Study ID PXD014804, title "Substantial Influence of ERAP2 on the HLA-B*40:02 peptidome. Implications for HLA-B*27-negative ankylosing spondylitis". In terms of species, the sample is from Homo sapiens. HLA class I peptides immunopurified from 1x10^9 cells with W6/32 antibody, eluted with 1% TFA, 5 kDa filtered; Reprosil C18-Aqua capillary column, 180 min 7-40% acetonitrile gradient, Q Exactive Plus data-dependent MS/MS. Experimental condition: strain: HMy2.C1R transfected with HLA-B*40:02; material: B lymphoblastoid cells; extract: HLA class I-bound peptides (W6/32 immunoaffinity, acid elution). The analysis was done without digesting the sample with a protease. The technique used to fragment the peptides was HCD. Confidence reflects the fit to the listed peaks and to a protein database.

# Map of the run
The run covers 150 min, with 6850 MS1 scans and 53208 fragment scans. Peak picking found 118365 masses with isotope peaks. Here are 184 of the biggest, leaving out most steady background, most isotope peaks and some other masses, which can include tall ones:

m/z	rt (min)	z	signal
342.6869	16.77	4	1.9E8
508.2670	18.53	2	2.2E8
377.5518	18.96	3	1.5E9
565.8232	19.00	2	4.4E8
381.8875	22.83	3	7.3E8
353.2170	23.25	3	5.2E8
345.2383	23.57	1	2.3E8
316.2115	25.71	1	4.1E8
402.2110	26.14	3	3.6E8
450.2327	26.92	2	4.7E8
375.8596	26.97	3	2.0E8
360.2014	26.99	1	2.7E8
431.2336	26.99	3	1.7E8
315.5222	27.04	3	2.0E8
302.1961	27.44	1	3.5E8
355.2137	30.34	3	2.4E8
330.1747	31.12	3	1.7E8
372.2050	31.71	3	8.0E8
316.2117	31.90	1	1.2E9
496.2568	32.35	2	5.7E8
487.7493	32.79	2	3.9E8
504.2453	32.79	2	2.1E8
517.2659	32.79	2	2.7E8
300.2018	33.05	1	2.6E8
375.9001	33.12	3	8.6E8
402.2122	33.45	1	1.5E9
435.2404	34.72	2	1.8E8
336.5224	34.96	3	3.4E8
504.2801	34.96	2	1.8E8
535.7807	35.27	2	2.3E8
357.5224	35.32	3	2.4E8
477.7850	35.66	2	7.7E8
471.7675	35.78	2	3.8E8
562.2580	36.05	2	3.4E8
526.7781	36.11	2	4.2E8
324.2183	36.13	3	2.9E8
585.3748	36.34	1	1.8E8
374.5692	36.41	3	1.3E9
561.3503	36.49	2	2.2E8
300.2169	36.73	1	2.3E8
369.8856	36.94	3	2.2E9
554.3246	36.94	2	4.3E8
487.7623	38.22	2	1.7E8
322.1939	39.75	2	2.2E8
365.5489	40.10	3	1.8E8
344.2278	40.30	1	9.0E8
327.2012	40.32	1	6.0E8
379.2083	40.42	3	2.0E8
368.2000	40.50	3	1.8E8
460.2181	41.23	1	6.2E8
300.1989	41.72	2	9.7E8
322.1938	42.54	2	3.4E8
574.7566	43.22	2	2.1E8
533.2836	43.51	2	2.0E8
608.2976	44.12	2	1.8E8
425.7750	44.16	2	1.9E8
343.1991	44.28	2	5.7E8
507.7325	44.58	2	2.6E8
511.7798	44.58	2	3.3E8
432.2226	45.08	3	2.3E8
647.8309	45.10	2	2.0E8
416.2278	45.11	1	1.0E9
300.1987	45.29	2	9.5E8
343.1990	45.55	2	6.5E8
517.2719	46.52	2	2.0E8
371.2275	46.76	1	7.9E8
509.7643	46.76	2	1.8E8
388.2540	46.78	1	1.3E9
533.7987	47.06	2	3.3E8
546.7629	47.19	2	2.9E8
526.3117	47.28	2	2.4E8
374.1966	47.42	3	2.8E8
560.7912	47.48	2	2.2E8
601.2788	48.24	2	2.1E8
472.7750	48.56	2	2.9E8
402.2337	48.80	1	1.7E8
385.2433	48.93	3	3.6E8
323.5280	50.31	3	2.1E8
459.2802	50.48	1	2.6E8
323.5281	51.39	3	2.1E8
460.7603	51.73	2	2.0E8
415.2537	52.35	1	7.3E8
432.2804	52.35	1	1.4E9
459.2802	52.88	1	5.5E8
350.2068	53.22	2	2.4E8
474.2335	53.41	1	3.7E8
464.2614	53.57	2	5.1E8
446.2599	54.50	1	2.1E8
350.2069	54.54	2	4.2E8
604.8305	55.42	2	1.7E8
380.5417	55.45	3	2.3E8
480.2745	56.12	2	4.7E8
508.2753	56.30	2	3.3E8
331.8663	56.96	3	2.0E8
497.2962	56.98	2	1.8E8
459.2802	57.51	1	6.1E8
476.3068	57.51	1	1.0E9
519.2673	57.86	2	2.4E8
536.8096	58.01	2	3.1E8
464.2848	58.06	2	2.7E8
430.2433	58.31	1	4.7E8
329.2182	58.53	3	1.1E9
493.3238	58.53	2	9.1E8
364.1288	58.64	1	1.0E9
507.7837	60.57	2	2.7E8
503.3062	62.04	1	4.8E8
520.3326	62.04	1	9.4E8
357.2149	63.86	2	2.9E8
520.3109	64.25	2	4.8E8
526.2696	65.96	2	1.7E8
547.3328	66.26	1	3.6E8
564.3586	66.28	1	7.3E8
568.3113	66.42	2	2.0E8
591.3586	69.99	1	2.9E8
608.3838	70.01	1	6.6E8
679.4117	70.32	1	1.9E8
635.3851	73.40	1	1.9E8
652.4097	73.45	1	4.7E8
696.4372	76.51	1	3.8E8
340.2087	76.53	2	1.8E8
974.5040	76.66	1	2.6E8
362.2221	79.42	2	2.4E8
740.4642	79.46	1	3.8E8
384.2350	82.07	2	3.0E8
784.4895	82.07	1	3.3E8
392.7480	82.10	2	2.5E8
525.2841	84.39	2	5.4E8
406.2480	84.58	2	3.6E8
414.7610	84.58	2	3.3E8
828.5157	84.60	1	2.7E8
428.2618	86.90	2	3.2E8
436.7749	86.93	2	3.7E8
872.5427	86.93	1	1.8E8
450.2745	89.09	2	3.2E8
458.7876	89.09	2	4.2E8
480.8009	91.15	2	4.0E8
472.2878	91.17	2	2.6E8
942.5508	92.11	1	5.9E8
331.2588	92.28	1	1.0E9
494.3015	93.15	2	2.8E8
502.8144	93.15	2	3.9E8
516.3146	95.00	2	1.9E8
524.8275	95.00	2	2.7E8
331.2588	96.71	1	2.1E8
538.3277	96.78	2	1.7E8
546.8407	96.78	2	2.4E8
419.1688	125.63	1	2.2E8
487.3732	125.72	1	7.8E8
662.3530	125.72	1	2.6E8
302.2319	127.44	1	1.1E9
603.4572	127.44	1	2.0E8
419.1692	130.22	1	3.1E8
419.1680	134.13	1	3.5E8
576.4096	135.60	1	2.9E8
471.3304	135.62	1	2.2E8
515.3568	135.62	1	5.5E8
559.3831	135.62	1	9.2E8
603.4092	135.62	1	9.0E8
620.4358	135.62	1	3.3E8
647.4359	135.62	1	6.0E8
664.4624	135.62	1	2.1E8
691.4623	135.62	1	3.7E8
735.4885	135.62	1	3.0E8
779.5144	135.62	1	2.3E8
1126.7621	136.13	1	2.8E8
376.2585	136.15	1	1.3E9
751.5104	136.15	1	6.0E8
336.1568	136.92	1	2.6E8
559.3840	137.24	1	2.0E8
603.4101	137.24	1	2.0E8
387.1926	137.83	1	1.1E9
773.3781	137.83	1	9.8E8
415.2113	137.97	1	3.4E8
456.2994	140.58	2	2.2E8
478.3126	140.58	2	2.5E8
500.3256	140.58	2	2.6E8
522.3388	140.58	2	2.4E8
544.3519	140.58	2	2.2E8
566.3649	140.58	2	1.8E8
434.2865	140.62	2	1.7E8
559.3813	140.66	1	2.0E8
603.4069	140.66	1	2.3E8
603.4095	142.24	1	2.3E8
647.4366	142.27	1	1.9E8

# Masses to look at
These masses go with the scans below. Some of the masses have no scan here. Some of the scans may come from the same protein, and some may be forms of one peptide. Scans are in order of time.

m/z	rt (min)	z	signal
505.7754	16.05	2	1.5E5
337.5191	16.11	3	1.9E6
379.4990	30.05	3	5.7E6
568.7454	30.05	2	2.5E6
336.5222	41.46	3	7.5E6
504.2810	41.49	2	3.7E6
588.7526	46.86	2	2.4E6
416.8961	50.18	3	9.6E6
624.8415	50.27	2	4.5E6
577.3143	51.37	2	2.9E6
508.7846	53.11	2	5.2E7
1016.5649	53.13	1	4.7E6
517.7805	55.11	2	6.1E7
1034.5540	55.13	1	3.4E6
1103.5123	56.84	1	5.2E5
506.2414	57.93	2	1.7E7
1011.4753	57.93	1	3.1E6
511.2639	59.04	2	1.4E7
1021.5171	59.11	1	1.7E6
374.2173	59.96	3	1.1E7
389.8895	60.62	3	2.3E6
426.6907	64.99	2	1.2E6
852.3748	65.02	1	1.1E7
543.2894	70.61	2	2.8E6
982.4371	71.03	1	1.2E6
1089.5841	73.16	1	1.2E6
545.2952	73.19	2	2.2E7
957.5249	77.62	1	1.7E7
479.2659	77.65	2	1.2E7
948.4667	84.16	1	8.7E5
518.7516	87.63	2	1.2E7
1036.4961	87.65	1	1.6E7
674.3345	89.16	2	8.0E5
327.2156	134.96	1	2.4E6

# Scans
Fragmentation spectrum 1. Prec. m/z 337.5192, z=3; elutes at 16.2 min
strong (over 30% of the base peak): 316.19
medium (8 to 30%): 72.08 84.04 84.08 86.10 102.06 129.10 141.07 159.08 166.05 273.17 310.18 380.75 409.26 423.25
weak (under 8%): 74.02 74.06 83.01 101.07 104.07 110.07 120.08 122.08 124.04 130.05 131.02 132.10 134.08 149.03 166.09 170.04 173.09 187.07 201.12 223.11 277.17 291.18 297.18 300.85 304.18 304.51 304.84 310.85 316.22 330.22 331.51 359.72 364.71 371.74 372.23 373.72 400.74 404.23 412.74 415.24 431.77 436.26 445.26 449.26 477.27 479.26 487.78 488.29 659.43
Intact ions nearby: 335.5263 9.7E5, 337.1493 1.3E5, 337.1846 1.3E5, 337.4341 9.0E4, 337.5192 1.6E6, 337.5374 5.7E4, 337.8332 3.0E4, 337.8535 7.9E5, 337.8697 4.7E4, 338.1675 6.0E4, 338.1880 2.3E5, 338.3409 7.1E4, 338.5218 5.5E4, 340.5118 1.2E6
Explained peaks: y1 (166.05), y6++ (412.74), y7++ (477.27), b2 (187.07), b6++ (373.72), b7++ (423.25), y2-CH4SO (201.12), y6-CH4SO++ (380.75), y6-NH3++ (404.23), y7-CH4SO++ (445.26), b5-H2O++ (291.18), b6-H2O++ (364.71), a2 (159.08), precursor-CH4SO+++ (316.19), precursor-H2O+++ (331.51), imm(V) (72.08), imm(E-H2O) (84.04), imm(K-NH3) (84.08), imm(E) (102.06), imm(F) (120.08)
Possible peptides:
1. GEKRKFVM(ox) (confident)
Protein: Eukaryotic translation initiation factor 2 subunit 2 (EIF2S2, P20042)

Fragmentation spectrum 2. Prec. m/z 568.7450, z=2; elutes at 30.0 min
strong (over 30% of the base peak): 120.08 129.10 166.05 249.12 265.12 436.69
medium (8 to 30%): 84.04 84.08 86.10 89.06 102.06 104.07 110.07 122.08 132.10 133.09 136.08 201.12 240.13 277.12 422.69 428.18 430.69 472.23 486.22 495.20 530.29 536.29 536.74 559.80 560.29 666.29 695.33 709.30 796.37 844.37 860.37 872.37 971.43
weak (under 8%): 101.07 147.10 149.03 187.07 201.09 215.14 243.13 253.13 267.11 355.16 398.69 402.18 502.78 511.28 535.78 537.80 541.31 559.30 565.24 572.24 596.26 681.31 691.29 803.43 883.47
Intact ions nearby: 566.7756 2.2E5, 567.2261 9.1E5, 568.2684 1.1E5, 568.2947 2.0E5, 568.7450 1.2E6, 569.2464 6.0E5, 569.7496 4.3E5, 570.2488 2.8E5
Explained peaks: y1 (166.05), y2 (265.12), y3 (428.18), y4 (565.24), y5 (666.29), y6++ (402.18), y7 (860.37), y7++ (430.69), b2 (277.12), b5 (572.24), b6 (709.30), b6++ (355.16), b7 (872.37), b7++ (436.69), b8 (971.43), b8++ (486.22), y2-CH4SO (201.12), y7-CH4SO (796.37), y7-CH4SO++ (398.69), b6-H2O (691.29), a2 (249.12), a6 (681.31), a7 (844.37), internal EG (187.07), imm(E-H2O) (84.04), imm(E) (102.06), imm(H) (110.07), imm(F) (120.08), imm(Y) (136.08)
Possible peptides:
1. FEGHTHYVM(ox) (confident)
Protein: Coatomer subunit beta' (COPB2, P35606)

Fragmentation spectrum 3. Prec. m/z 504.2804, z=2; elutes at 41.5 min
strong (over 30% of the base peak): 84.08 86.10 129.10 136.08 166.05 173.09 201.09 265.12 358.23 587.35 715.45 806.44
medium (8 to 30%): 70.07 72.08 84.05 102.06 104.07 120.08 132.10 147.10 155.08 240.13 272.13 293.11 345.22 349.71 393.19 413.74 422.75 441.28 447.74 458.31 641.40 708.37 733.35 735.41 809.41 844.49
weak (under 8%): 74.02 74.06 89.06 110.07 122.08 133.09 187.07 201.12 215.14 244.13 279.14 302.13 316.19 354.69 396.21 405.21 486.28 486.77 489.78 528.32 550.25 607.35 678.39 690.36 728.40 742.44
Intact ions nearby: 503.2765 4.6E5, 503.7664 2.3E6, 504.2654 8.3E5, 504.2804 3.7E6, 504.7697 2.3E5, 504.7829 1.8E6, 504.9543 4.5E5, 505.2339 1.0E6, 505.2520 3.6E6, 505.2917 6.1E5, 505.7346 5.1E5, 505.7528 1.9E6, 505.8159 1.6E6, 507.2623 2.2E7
Explained peaks: y1 (132.10), y3 (345.22), y4 (458.31), y5 (587.35), y6 (715.45), y6++ (358.23), y7 (844.49), y7++ (422.75), b2 (293.11), b4 (550.25), y4-NH3 (441.28), y6-NH3++ (349.71), y7-H2O++ (413.74), a2 (265.12), imm(E-H2O) (84.05), imm(K-NH3) (84.08), imm(L/I) (86.10), imm(E) (102.06), imm(Y) (136.08)
Possible peptides:
1. YEKELGRL (confident)
Protein: Interferon-induced protein with tetratricopeptide repeats 3 (IFIT3, O14879)
Likely co-fragmented peptide: AEAGAKISIM(ox), 2+, precursor 503.77. Ions: y1 (166.05), b2 (201.09), b3 (272.13), y2 (279.14), y5 (607.35), y6 (678.39), y7 (735.41), y8 (806.44)

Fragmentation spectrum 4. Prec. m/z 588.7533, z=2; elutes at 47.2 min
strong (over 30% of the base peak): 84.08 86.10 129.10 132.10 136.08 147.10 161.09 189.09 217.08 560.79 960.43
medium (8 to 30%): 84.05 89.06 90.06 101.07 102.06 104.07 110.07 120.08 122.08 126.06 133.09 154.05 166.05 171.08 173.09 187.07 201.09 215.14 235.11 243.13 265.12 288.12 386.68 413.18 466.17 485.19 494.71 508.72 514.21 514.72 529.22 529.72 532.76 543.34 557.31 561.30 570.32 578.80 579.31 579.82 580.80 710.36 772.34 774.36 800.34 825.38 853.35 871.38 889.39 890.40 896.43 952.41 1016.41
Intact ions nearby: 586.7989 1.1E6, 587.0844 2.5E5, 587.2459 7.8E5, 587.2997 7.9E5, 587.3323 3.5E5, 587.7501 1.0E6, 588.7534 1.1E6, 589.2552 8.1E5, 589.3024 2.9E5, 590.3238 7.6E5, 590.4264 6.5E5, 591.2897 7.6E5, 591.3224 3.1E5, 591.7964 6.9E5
Explained peaks: y1 (90.06), y2 (161.09), y6 (774.36), y7 (889.39), y8 (960.43), b2 (217.08), b3 (288.12), b7 (853.35), b8 (1016.41), b8++ (508.72), y6-CH4SO (710.36), y7-H2O (871.38), y8-CH4SO (896.43), b8-CH4SO (952.41), a2 (189.09), imm(E-H2O) (84.05), imm(E) (102.06), imm(F) (120.08), imm(Y) (136.08)
Possible peptides:
1. SEADM(ox)RFYAA (confident)
Protein: Beta-adrenergic receptor kinase 1 (GRK2, P25098)

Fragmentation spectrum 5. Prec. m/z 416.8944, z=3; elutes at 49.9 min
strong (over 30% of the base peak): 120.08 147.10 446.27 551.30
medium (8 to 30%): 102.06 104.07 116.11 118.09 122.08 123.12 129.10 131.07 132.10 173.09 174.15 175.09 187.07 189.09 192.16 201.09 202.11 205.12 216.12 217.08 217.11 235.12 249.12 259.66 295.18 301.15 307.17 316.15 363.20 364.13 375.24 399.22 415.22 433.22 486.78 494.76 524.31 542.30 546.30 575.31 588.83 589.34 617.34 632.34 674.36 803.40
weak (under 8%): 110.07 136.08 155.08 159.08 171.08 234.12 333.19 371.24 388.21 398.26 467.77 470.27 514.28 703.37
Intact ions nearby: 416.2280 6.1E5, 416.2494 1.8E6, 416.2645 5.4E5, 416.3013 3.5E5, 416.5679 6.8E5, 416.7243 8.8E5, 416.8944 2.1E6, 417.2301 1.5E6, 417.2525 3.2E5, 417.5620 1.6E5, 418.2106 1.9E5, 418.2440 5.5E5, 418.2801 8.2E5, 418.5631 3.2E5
Explained peaks: y1 (132.10), y3 (375.24), y4 (446.27), y5 (575.31), y6 (632.34), y7 (703.37), y9++ (486.78), y10++ (551.30), b3 (433.22), b4 (546.30), b5 (617.34), b6 (674.36), b7 (803.40), y10-H2O++ (542.30), a2 (249.12), internal ERIA (470.27), imm(E) (102.06), imm(F) (120.08)
Possible peptides:
1. FERIAGEASRL (confident)
Protein: Histone H2B type 1-J (H2BC11, P06899) (or a close relative)

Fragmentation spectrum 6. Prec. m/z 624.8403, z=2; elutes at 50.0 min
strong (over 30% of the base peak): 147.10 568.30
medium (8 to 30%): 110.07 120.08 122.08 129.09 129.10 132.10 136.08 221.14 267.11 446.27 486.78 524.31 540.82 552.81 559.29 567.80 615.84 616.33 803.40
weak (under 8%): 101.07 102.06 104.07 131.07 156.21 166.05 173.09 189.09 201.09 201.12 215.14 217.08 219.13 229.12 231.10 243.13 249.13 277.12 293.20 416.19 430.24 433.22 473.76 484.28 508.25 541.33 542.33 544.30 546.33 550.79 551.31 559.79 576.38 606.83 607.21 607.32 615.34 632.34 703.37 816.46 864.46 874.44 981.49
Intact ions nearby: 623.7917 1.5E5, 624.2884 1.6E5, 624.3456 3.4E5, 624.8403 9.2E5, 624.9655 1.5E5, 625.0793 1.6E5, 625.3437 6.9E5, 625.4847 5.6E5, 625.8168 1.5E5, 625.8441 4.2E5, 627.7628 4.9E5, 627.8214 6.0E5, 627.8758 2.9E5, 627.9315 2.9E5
Same neutral mass as scan 5, at another charge and at about the same time. The peaks in common include scan 5's b3, b7, y1, y4, y6, y7 and y9++.
Explained peaks: y1 (132.10), y4 (446.27), y6 (632.34), y7 (703.37), y8 (816.46), y9++ (486.78), b2 (277.12), b3 (433.22), b7 (803.40), b8 (874.44), b10++ (559.29), b3-NH3 (416.19), a2 (249.13), precursor-H2O++ (615.84), precursor-NH3++ (616.33), imm(E) (102.06), imm(F) (120.08)
Possible peptides:
1. FERIAGEASRL (confident)
Protein: Histone H2B type 1-J (H2BC11, P06899) (or a close relative)

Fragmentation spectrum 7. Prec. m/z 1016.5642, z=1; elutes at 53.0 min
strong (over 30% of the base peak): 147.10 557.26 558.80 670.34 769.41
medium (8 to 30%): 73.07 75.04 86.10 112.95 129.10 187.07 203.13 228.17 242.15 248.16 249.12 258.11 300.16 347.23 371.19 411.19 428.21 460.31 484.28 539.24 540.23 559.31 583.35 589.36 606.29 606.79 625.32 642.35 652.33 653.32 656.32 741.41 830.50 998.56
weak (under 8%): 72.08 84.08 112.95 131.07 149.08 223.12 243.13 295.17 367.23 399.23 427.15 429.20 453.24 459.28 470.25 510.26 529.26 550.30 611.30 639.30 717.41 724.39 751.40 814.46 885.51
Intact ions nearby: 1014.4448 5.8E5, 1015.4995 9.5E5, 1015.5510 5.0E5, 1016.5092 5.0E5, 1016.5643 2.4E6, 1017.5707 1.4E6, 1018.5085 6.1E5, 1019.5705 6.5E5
Explained peaks: y2 (248.16), y3 (347.23), y4 (460.31), y5 (589.36), y6 (717.41), y7 (830.50), b2 (187.07), b3 (300.16), b4 (428.21), b5 (557.26), b6 (670.34), b7 (769.41), b4-NH3 (411.19), b5-H2O (539.24), b5-NH3 (540.23), b6-H2O (652.33), b6-NH3 (653.32), b7-H2O (751.40), a5 (529.26), a6 (642.35), a7 (741.41), precursor-H2O (998.56), internal VK (228.17), internal IQ (242.15), internal EI (243.13), internal QE (258.11), internal EIQ (371.19), internal IQEI (484.28), imm(V) (72.08), imm(K-NH3) (84.08), imm(L/I) (86.10)
Possible peptides:
1. GEIQEIVKT (confident)
Protein: Coatomer subunit beta' (COPB2, P35606)

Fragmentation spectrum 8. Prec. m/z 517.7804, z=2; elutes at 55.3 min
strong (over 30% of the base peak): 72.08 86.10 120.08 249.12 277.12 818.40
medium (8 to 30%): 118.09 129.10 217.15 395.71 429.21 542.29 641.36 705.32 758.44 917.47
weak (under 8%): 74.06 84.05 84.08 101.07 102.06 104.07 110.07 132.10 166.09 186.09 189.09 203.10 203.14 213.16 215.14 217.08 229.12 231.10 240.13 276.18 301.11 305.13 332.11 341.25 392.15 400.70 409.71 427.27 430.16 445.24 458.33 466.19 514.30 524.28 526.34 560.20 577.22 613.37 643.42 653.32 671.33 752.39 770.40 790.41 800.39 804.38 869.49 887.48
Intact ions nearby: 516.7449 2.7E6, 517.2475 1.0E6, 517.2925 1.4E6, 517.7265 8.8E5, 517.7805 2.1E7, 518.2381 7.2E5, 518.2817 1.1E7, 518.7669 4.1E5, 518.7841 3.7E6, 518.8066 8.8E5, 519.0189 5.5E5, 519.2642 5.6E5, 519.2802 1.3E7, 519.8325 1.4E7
Explained peaks: y1 (118.09), y2 (217.15), y4 (458.33), y7 (758.44), y8 (887.48), b2 (277.12), b3 (392.15), b5 (577.22), b6 (705.32), b7 (818.40), b7++ (409.71), b8 (917.47), b5-NH3 (560.20), b7-H2O (800.39), b7-H2O++ (400.70), a2 (249.12), a7 (790.41), internal IV (213.16), internal DGQ (301.11), internal KIV (341.25), internal GQKI (427.27), internal DGQK (429.21), internal EDGQ (430.16), imm(V) (72.08), imm(E-H2O) (84.05), imm(K-NH3) (84.08), imm(L/I) (86.10), imm(Q) (101.07), imm(E) (102.06), imm(F) (120.08)
Possible peptides:
1. FEDGQKIVV (confident)
Protein: cAMP-dependent protein kinase type I-alpha regulatory subunit (PRKAR1A, P10644)

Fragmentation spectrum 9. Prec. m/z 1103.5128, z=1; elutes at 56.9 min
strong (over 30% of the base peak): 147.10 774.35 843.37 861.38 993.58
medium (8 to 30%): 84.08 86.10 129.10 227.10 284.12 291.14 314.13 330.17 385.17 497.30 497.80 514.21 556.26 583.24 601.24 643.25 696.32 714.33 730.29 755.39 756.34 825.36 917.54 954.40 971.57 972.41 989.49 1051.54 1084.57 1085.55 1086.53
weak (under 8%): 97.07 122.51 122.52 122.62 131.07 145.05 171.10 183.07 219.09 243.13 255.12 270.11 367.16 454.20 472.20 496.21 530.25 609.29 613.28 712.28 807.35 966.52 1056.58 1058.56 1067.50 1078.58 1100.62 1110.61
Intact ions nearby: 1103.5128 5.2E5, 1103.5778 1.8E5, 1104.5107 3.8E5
Explained peaks: y7 (774.35), y8 (861.38), b2 (243.13), b3 (330.17), b5 (556.26), b6 (613.28), b7 (714.33), b8 (843.37), b9 (972.41), y5-H2O (530.25), y7-H2O (756.34), b7-H2O (696.32), b8-H2O (825.36), b9-H2O (954.40), internal PE (227.10), internal PEG (284.12), internal ESP (314.13), internal PEGT (385.17), internal PEGTE (514.21), internal PEGTEE (643.25), imm(L/I) (86.10)
Possible peptides:
1. IESPEGTEEL (confident)
Protein: Mediator of RNA polymerase II transcription subunit 24 (MED24, O75448)

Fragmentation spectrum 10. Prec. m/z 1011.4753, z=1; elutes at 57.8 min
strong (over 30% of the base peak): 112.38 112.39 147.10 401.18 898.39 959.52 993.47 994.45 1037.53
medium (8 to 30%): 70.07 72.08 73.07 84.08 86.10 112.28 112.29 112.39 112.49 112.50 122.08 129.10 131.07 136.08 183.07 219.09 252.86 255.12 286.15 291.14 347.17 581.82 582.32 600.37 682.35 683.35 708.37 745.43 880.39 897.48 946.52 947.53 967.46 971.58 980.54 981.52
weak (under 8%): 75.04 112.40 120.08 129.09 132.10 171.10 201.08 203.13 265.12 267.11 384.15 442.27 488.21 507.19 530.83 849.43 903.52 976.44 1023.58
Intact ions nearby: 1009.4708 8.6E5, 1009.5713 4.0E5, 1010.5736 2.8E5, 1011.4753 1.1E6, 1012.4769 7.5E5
Explained peaks: y1 (132.10), b2 (286.15), b3 (401.18), b4 (488.21), b8 (880.39), precursor-H2O (993.47), precursor-NH3 (994.45), imm(L/I) (86.10), imm(F) (120.08)
Possible peptides:
1. REDSGTFSL (confident)
Protein: Interferon-inducible double-stranded RNA-dependent protein kinase activator A (PRKRA, O75569)

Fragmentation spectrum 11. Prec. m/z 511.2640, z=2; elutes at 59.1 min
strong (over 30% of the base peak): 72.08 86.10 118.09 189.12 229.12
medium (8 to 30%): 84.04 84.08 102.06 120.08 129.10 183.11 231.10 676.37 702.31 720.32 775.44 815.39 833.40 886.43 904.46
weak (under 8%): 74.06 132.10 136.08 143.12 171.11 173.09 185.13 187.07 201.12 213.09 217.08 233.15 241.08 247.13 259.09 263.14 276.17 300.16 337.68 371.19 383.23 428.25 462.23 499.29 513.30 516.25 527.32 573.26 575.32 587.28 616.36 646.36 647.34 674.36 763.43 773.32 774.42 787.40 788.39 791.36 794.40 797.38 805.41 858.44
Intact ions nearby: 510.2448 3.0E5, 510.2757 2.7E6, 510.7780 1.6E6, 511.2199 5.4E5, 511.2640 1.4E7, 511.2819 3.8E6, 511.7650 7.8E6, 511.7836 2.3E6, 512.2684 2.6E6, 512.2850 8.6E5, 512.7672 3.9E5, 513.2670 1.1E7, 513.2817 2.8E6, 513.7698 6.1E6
Explained peaks: y1 (118.09), y2 (189.12), y6 (616.36), y7 (763.43), b2 (259.09), b6 (720.32), b7 (833.40), y2-H2O (171.11), b2-H2O (241.08), b4-H2O (516.25), b5-H2O (573.26), b6-H2O (702.31), b7-H2O (815.39), b8-H2O (886.43), a1 (102.06), a2 (231.10), a7 (805.41), internal IA (185.13), internal GE (187.07), internal FK (276.17), internal GEI (300.16), internal GEIA (371.19), internal KGEI (428.25), internal EFKG (462.23), imm(V) (72.08), imm(E-H2O) (84.04), imm(K-NH3) (84.08), imm(L/I) (86.10), imm(F) (120.08)
Possible peptides:
1. EEFKGEIAV (confident)
Protein: Hydroxysteroid dehydrogenase-like protein 2 (HSDL2, Q6YN16)

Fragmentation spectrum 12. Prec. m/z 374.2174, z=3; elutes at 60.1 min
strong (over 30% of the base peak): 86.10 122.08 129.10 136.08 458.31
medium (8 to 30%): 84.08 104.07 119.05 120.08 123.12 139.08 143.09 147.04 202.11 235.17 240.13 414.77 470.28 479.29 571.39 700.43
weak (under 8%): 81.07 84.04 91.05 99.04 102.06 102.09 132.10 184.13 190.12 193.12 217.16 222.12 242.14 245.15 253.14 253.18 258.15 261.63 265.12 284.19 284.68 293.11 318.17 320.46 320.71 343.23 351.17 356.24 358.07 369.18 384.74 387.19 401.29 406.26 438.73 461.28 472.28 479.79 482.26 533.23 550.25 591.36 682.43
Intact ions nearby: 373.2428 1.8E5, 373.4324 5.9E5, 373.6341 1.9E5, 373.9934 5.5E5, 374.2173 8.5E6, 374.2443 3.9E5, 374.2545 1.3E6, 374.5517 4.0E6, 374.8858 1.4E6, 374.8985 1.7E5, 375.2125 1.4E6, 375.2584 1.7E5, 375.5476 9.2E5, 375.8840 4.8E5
Compared with scan 3, this peptide measures about 113.08 Da heavier. The peaks in common include that scan's b2, b4 and y1. Moved by the same mass, divided by the ion's charge: that scan's y3 to 458.31 (y4 here), y4 to 571.39 (y5 here), y5 to 700.43 (y6 here), y6++ to 414.77 (y7++ here), y7++ to 479.29 (y8++ here).
Explained peaks: y1 (132.10), y3 (401.29), y4 (458.31), y5 (571.39), y6 (700.43), y7++ (414.77), y8++ (479.29), b2 (293.11), b4 (550.25), b7++ (438.73), y6-H2O (682.43), y7-NH3++ (406.26), y8-H2O++ (470.28), a2 (265.12), internal EK-H2O (240.13), internal EK (258.15), internal EKE-H2O (369.18), internal EKE (387.19), imm(E-H2O) (84.04), imm(K-NH3) (84.08), imm(L/I) (86.10), imm(E) (102.06), imm(Y) (136.08)
Possible peptides:
1. YEKELGRLL (confident)
Protein: Interferon-induced protein with tetratricopeptide repeats 3 (IFIT3, O14879)

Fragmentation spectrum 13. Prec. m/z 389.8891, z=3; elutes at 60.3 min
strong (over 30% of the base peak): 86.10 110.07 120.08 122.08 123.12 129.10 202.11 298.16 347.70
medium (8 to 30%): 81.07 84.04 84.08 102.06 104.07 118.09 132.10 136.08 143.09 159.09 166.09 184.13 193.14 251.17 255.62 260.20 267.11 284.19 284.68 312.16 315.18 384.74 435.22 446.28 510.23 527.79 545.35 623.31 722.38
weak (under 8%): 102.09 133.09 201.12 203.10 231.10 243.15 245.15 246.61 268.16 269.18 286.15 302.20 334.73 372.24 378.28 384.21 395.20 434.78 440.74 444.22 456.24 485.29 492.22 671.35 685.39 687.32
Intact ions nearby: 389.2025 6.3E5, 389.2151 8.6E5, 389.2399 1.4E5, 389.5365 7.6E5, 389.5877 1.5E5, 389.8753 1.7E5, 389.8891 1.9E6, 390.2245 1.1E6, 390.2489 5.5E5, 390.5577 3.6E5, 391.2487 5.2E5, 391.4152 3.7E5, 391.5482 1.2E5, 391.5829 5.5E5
Explained peaks: y1 (132.10), y2 (260.20), y3 (446.28), y4 (545.35), b2 (267.11), b3 (395.20), b4 (510.23), b4++ (255.62), b5 (623.31), b5++ (312.16), b6 (722.38), b4-H2O (492.22), b4-H2O++ (246.61), precursor-NH3+++ (384.21), imm(E-H2O) (84.04), imm(K-NH3) (84.08), imm(L/I) (86.10), imm(E) (102.06), imm(H) (110.07), imm(W) (159.09)
Possible peptides:
1. HEKDLVWKL (confident)
Protein: Phosphatidylinositol 4,5-bisphosphate 3-kinase catalytic subunit delta isoform (PIK3CD, O00329)

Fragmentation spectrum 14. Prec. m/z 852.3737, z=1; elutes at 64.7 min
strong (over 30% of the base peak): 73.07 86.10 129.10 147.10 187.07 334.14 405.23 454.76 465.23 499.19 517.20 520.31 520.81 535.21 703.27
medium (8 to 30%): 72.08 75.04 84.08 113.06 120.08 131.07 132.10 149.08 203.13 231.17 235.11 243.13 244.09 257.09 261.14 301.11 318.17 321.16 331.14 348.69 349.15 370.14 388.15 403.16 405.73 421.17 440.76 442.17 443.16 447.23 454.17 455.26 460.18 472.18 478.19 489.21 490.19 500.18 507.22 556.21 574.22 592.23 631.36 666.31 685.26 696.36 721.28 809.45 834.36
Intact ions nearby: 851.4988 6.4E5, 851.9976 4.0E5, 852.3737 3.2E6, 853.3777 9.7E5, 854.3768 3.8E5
Explained peaks: y1 (132.10), y2 (261.14), y3 (318.17), y4 (465.23), y7 (666.31), b2 (187.07), b3 (244.09), b4 (301.11), b5 (388.15), b6 (535.21), b7 (592.23), b8 (721.28), y2-H2O (243.13), y4-H2O (447.23), b5-H2O (370.14), b6-H2O (517.20), b7-H2O (574.22), b8-H2O (703.27), a6 (507.22), precursor-H2O (834.36), internal FGE (334.14), internal GGSF (349.15), internal SFGE (421.17), imm(L/I) (86.10), imm(F) (120.08)
Possible peptides:
1. GEGGSFGEL (confident)
Protein: cAMP-dependent protein kinase type I-alpha regulatory subunit (PRKAR1A, P10644)

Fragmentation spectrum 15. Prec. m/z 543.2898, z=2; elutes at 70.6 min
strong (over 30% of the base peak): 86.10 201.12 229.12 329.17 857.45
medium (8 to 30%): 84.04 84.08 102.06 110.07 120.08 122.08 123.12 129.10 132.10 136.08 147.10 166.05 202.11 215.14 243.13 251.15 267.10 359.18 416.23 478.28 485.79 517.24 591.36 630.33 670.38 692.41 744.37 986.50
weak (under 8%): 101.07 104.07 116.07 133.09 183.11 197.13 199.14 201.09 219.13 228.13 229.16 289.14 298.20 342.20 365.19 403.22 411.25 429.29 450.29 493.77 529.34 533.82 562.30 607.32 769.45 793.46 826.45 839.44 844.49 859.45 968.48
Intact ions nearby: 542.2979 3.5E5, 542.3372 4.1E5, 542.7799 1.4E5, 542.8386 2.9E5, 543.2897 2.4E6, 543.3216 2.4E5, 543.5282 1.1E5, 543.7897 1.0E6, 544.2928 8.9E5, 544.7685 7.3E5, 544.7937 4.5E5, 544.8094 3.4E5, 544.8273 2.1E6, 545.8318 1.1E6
Explained peaks: y1 (166.05), y2 (267.10), y4 (517.24), y5 (630.33), y6 (744.37), y7 (857.45), y8 (986.50), b2 (229.12), b3 (342.20), y7-CH4SO (793.46), y7-H2O (839.44), y8-H2O (968.48), a2 (201.12), internal LT-H2O (197.13), internal LT (215.14), internal LN (228.13), internal EL (243.13), internal IH (251.15), internal NIH (365.19), internal LNIH (478.28), imm(E-H2O) (84.04), imm(L/I) (86.10), imm(E) (102.06), imm(H) (110.07)
Possible peptides:
1. VELNIHLTM(ox) (fairly confident)
Protein: Beta-adrenergic receptor kinase 1 (GRK2, P25098) (or a close relative)

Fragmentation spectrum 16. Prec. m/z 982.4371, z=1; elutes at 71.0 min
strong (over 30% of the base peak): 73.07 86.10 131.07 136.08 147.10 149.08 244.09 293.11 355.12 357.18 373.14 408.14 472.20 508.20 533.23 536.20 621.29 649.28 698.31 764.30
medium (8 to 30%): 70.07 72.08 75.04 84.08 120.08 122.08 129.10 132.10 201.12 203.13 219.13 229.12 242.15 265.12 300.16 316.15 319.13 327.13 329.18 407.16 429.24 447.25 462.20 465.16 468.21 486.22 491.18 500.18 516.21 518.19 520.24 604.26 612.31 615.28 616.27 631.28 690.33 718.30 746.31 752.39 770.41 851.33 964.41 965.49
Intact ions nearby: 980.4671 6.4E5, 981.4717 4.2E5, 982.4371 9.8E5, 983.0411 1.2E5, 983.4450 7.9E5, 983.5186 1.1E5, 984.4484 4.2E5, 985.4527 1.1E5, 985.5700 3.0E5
Explained peaks: y1 (132.10), y2 (219.13), y4 (447.25), y7 (690.33), b2 (293.11), b3 (408.14), b4 (465.16), b5 (536.20), b6 (649.28), b7 (764.30), y2-H2O (201.12), y3-H2O (316.15), y4-H2O (429.24), b5-H2O (518.19), b6-H2O (631.28), b7-H2O (746.31), a2 (265.12), a5 (508.20), a6 (621.29), internal GAL (242.15), internal DGA (244.09), internal ALD (300.16), internal DGAL (357.18), internal EDGA (373.14), imm(L/I) (86.10), imm(Y) (136.08)
Possible peptides:
1. YEDGALDSL (confident)
Protein: Interleukin-1 receptor-associated kinase 1 (IRAK1, P51617)

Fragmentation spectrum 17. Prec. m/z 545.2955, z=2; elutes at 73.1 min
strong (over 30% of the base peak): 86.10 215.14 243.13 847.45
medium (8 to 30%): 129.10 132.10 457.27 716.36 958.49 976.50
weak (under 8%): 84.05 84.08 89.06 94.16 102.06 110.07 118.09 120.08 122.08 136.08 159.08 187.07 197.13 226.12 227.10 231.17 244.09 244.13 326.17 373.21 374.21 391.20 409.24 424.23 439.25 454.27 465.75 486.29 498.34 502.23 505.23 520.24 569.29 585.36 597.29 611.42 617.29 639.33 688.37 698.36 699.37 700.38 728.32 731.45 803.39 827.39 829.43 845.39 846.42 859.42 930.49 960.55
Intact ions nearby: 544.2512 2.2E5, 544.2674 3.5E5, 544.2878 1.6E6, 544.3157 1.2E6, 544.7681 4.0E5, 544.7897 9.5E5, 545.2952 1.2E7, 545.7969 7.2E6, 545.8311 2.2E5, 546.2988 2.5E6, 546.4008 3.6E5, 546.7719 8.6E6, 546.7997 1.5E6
Explained peaks: y1 (132.10), y2 (231.17), y4 (457.27), y5 (585.36), y6 (700.38), y7 (847.45), y7++ (424.23), y8 (976.50), b2 (243.13), b4 (505.23), b7 (859.42), b8 (958.49), y4-H2O (439.25), a2 (215.14), a8 (930.49), internal PE (227.10), internal PEV (326.17), internal FDK (391.20), internal KPEV (454.27), internal EFDK (520.24), imm(E-H2O) (84.05), imm(K-NH3) (84.08), imm(L/I) (86.10), imm(E) (102.06), imm(F) (120.08)
Possible peptides:
1. IEFDKPEVL (confident)
Protein: ATP-binding cassette sub-family C member 12 (ABCC12, Q96J65)
Likely co-fragmented peptide: KDAYLPLRL, 2+, precursor 544.83. Ions: y4 (498.34), y5 (611.42), b6 (688.37), y8 (960.55)

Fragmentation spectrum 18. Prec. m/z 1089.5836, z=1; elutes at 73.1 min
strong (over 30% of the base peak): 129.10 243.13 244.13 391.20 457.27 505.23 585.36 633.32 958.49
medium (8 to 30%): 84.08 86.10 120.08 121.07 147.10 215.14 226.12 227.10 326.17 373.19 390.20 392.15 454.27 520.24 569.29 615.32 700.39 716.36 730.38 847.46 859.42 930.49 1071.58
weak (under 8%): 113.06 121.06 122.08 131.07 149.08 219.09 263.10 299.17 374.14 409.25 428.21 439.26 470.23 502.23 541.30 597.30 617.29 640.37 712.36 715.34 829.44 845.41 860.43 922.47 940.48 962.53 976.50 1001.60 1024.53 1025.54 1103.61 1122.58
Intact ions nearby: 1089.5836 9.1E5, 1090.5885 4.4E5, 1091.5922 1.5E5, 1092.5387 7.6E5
Same neutral mass as scan 17, in a different charge state and at about the same time. The peaks in common include scan 17's b4, b7, b8, y4, y5, y6, y7 and y8.
Explained peaks: y4 (457.27), y5 (585.36), y6 (700.39), y7 (847.46), y8 (976.50), b2 (243.13), b3 (390.20), b4 (505.23), b5 (633.32), b6 (730.38), b7 (859.42), b8 (958.49), y4-H2O (439.26), y7-H2O (829.44), b5-H2O (615.32), b6-H2O (712.36), b8-H2O (940.48), a2 (215.14), a8 (930.49), precursor-H2O (1071.58), internal PE (227.10), internal DK (244.13), internal FD (263.10), internal PEV (326.17), internal EFD-H2O (374.14), internal FDK (391.20), internal EFD (392.15), internal KPEV (454.27), internal DKPE (470.23), internal EFDK (520.24), imm(K-NH3) (84.08), imm(L/I) (86.10), imm(F) (120.08)
Possible peptides:
1. IEFDKPEVL (confident)
Protein: ATP-binding cassette sub-family C member 12 (ABCC12, Q96J65)

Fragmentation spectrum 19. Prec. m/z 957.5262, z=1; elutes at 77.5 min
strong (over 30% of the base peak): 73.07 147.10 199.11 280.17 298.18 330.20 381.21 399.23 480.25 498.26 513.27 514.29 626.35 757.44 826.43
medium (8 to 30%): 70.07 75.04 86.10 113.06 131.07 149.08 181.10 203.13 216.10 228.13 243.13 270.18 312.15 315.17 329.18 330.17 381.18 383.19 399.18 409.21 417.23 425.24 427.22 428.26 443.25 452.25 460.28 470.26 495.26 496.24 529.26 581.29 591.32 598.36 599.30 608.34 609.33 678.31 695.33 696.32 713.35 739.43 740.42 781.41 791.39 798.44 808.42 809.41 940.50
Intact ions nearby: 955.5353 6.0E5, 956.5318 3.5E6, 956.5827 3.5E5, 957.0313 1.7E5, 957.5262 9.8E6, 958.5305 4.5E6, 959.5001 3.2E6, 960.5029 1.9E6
Explained peaks: y4 (460.28), y7 (757.44), b4 (399.18), b5 (498.26), b6 (599.30), b7 (713.35), b8 (826.43), y4-NH3 (443.25), y7-H2O (739.43), y7-NH3 (740.42), b4-H2O (381.18), b5-H2O (480.25), b6-H2O (581.29), b7-H2O (695.33), b7-NH3 (696.32), b8-H2O (808.42), b8-NH3 (809.41), a5 (470.26), a8 (798.44), precursor-NH3 (940.50), internal PTV-H2O (280.17), internal PTV (298.18), internal VTN (315.17), internal TNI (329.18), internal EPTV (427.22), internal PTVTN (513.27), internal PTVTNI (626.35), imm(P) (70.07), imm(L/I) (86.10)
Possible peptides:
1. AEPTVTNIL (confident)
Protein: Mediator of RNA polymerase II transcription subunit 24 (MED24, O75448)

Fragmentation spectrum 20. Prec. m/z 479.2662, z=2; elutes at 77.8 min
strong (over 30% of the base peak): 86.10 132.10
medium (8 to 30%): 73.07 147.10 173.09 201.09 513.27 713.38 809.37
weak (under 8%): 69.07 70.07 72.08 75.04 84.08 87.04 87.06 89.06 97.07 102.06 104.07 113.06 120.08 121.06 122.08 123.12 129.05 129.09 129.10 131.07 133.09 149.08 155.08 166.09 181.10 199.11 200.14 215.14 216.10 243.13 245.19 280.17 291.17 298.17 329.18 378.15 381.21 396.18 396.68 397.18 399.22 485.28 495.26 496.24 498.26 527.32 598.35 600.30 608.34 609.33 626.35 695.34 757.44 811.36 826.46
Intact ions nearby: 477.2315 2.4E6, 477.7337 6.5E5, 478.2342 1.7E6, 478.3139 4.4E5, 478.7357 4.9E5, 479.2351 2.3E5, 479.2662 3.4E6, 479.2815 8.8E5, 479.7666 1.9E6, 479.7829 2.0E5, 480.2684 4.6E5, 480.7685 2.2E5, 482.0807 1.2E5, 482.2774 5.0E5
Explained peaks: y1 (132.10), y2 (245.19), y7 (757.44), b2 (201.09), b5 (498.26), b7-H2O (695.34), a2 (173.09), internal PT-H2O (181.10), internal PT (199.11), internal TN (216.10), internal PTV-H2O (280.17), internal PTV (298.17), internal TNI (329.18), internal PTVT (399.22), internal PTVTN (513.27), internal PTVTNI (626.35), imm(P) (70.07), imm(V) (72.08), imm(L/I) (86.10), imm(N) (87.06), imm(E) (102.06)
Possible peptides:
1. AEPTVTNIL (fairly confident)
Protein: Mediator of RNA polymerase II transcription subunit 24 (MED24, O75448)

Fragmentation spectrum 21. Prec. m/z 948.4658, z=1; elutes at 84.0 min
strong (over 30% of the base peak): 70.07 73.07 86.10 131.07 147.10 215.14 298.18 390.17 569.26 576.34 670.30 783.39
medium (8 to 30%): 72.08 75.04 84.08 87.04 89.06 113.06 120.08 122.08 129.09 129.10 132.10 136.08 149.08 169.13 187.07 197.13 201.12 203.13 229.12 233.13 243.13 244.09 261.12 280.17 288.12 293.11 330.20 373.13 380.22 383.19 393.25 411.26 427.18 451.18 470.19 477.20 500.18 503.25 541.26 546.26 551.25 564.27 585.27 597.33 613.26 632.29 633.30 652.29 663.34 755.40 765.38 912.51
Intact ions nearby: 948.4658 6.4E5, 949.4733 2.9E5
Explained peaks: y3 (380.22), y5 (576.34), b2 (187.07), b3 (244.09), b4 (373.13), b5 (470.19), b6 (569.26), b7 (670.30), b8 (783.39), b6-H2O (551.25), b7-H2O (652.29), b8-H2O (765.38), a6 (541.26), a8 (755.40), internal PVT-H2O (280.17), internal PVT (298.18), internal GEPV (383.19), internal PVTL (411.26), imm(P) (70.07), imm(V) (72.08), imm(L/I) (86.10), imm(F) (120.08)
Possible peptides:
1. GEGEPVTLF (confident)
Protein: Cohesin subunit SA-1 (STAG1, Q8WVM7)

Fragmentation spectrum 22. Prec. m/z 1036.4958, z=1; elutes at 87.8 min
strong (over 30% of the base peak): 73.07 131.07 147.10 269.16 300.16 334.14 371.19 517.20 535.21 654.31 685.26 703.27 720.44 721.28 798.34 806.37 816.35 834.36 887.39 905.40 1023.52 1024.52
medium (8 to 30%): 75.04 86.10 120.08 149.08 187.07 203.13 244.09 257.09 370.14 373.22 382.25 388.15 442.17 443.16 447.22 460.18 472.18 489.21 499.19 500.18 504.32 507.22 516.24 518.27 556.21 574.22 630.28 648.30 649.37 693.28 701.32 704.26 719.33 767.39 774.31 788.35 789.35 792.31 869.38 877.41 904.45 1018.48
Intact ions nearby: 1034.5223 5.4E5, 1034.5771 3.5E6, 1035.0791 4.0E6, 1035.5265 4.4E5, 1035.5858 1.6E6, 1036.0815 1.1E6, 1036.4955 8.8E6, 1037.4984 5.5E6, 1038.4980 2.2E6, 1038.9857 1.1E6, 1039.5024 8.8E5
Against scan 14, this peptide measures about 184.12 Da heavier. Recurring here: that scan's b2, b3, b5, b6 and b8.
Explained peaks: b2 (187.07), b3 (244.09), b5 (388.15), b6 (535.21), b8 (721.28), b9 (834.36), b10 (905.40), b5-H2O (370.14), b6-H2O (517.20), b7-H2O (574.22), b8-H2O (703.27), b9-H2O (816.35), b10-H2O (887.39), a6 (507.22), a8 (693.28), a9 (806.37), a10 (877.41), precursor-H2O (1018.48), internal GEL (300.16), internal FGE (334.14), internal GELA (371.19), internal FGEL (447.22), imm(L/I) (86.10), imm(F) (120.08)
Possible peptides:
1. GEGGSFGELAL (confident)
Protein: cAMP-dependent protein kinase type I-alpha regulatory subunit (PRKAR1A, P10644)

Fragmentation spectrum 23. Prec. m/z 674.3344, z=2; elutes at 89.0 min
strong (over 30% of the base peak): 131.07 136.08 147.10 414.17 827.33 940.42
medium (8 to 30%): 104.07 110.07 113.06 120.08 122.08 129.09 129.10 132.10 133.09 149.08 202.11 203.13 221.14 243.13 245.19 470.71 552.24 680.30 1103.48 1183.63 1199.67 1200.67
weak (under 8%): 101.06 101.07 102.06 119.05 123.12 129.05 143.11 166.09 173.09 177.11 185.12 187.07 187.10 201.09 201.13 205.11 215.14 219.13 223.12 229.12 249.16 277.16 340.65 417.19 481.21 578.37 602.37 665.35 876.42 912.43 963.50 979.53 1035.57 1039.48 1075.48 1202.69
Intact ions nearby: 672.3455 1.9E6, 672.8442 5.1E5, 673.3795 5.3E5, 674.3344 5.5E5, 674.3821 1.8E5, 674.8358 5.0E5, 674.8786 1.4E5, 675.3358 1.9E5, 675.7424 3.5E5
Explained peaks: y1 (132.10), y2 (245.19), b4 (481.21), b5 (552.24), b6 (680.30), b6++ (340.65), b7 (827.33), b7++ (414.17), b8 (940.42), b8++ (470.71), b9 (1103.48), b8-CH4SO (876.42), b9-CH4SO (1039.48), a8 (912.43), a9 (1075.48), imm(Q) (101.07), imm(E) (102.06), imm(H) (110.07), imm(Y) (136.08)
Possible peptides:
1. HEDVAQM(ox)LYLL (confident)
Protein: Phosphatidylinositol 4,5-bisphosphate 3-kinase catalytic subunit delta isoform (PIK3CD, O00329)

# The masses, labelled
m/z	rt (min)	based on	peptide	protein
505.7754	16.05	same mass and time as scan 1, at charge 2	GEKRKFVM(ox)	EIF2S2
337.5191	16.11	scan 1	GEKRKFVM(ox)	EIF2S2
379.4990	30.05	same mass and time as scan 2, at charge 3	FEGHTHYVM(ox)	COPB2
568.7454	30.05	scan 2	FEGHTHYVM(ox)	COPB2
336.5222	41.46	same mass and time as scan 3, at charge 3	YEKELGRL	IFIT3
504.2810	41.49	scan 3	YEKELGRL	IFIT3
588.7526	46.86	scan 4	SEADM(ox)RFYAA	GRK2
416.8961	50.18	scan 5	FERIAGEASRL	H2BC11 (or a close relative)
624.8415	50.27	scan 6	FERIAGEASRL	H2BC11 (or a close relative)
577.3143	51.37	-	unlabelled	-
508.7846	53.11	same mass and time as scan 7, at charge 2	GEIQEIVKT	COPB2
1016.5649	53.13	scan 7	GEIQEIVKT	COPB2
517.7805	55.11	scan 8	FEDGQKIVV	PRKAR1A
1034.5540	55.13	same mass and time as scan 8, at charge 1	FEDGQKIVV	PRKAR1A
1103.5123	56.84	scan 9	IESPEGTEEL	MED24
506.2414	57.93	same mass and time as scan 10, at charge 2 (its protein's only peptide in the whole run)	REDSGTFSL	PRKRA (rests on one peptide)
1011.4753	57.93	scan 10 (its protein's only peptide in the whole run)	REDSGTFSL	PRKRA (rests on one peptide)
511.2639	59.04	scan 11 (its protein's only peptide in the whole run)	EEFKGEIAV	HSDL2 (rests on one peptide)
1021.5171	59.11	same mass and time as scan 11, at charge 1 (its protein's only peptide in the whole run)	EEFKGEIAV	HSDL2 (rests on one peptide)
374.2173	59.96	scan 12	YEKELGRLL	IFIT3
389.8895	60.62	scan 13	HEKDLVWKL	PIK3CD
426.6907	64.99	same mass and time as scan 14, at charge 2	GEGGSFGEL	PRKAR1A
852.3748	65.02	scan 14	GEGGSFGEL	PRKAR1A
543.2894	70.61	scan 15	VELNIHLTM(ox)	GRK2 (or a close relative)
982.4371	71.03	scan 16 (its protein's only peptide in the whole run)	YEDGALDSL	IRAK1 (rests on one peptide)
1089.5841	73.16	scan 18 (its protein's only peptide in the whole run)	IEFDKPEVL	ABCC12 (rests on one peptide)
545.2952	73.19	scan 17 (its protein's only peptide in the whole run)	IEFDKPEVL	ABCC12 (rests on one peptide)
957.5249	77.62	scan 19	AEPTVTNIL	MED24
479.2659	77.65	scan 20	AEPTVTNIL	MED24
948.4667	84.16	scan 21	GEGEPVTLF	STAG1
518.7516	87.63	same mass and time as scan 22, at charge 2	GEGGSFGELAL	PRKAR1A
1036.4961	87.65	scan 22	GEGGSFGELAL	PRKAR1A
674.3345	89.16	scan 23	HEDVAQM(ox)LYLL	PIK3CD
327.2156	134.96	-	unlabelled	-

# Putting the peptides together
- Scans 2 and 7: 2 peptides of Coatomer subunit beta' (COPB2, P35606). These scans cover residues 138-146 and 518-526 of its 906 residues.
- Scans 3 and 12: 2 peptides of Interferon-induced protein with tetratricopeptide repeats 3 (IFIT3, O14879). These scans cover residues 438-446 of its 490 residues.
- Scans 4 and 15: 2 peptides of Beta-adrenergic receptor kinase 1 (GRK2, P25098). These scans cover residues 180-188 and 290-299 of its 689 residues. 1 of the peptides could also come from a close relative.
- Scans 8, 14 and 22: 3 peptides of cAMP-dependent protein kinase type I-alpha regulatory subunit (PRKAR1A, P10644). These scans cover residues 195-205 and 276-284 of its 381 residues.
- Scans 9, 19 and 20: 2 peptides of Mediator of RNA polymerase II transcription subunit 24 (MED24, O75448). These scans cover residues 294-303 and 413-421 of its 989 residues.
- Scans 13 and 23: 2 peptides of Phosphatidylinositol 4,5-bisphosphate 3-kinase catalytic subunit delta isoform (PIK3CD, O00329). These scans cover residues 526-534 and 558-568 of its 1044 residues.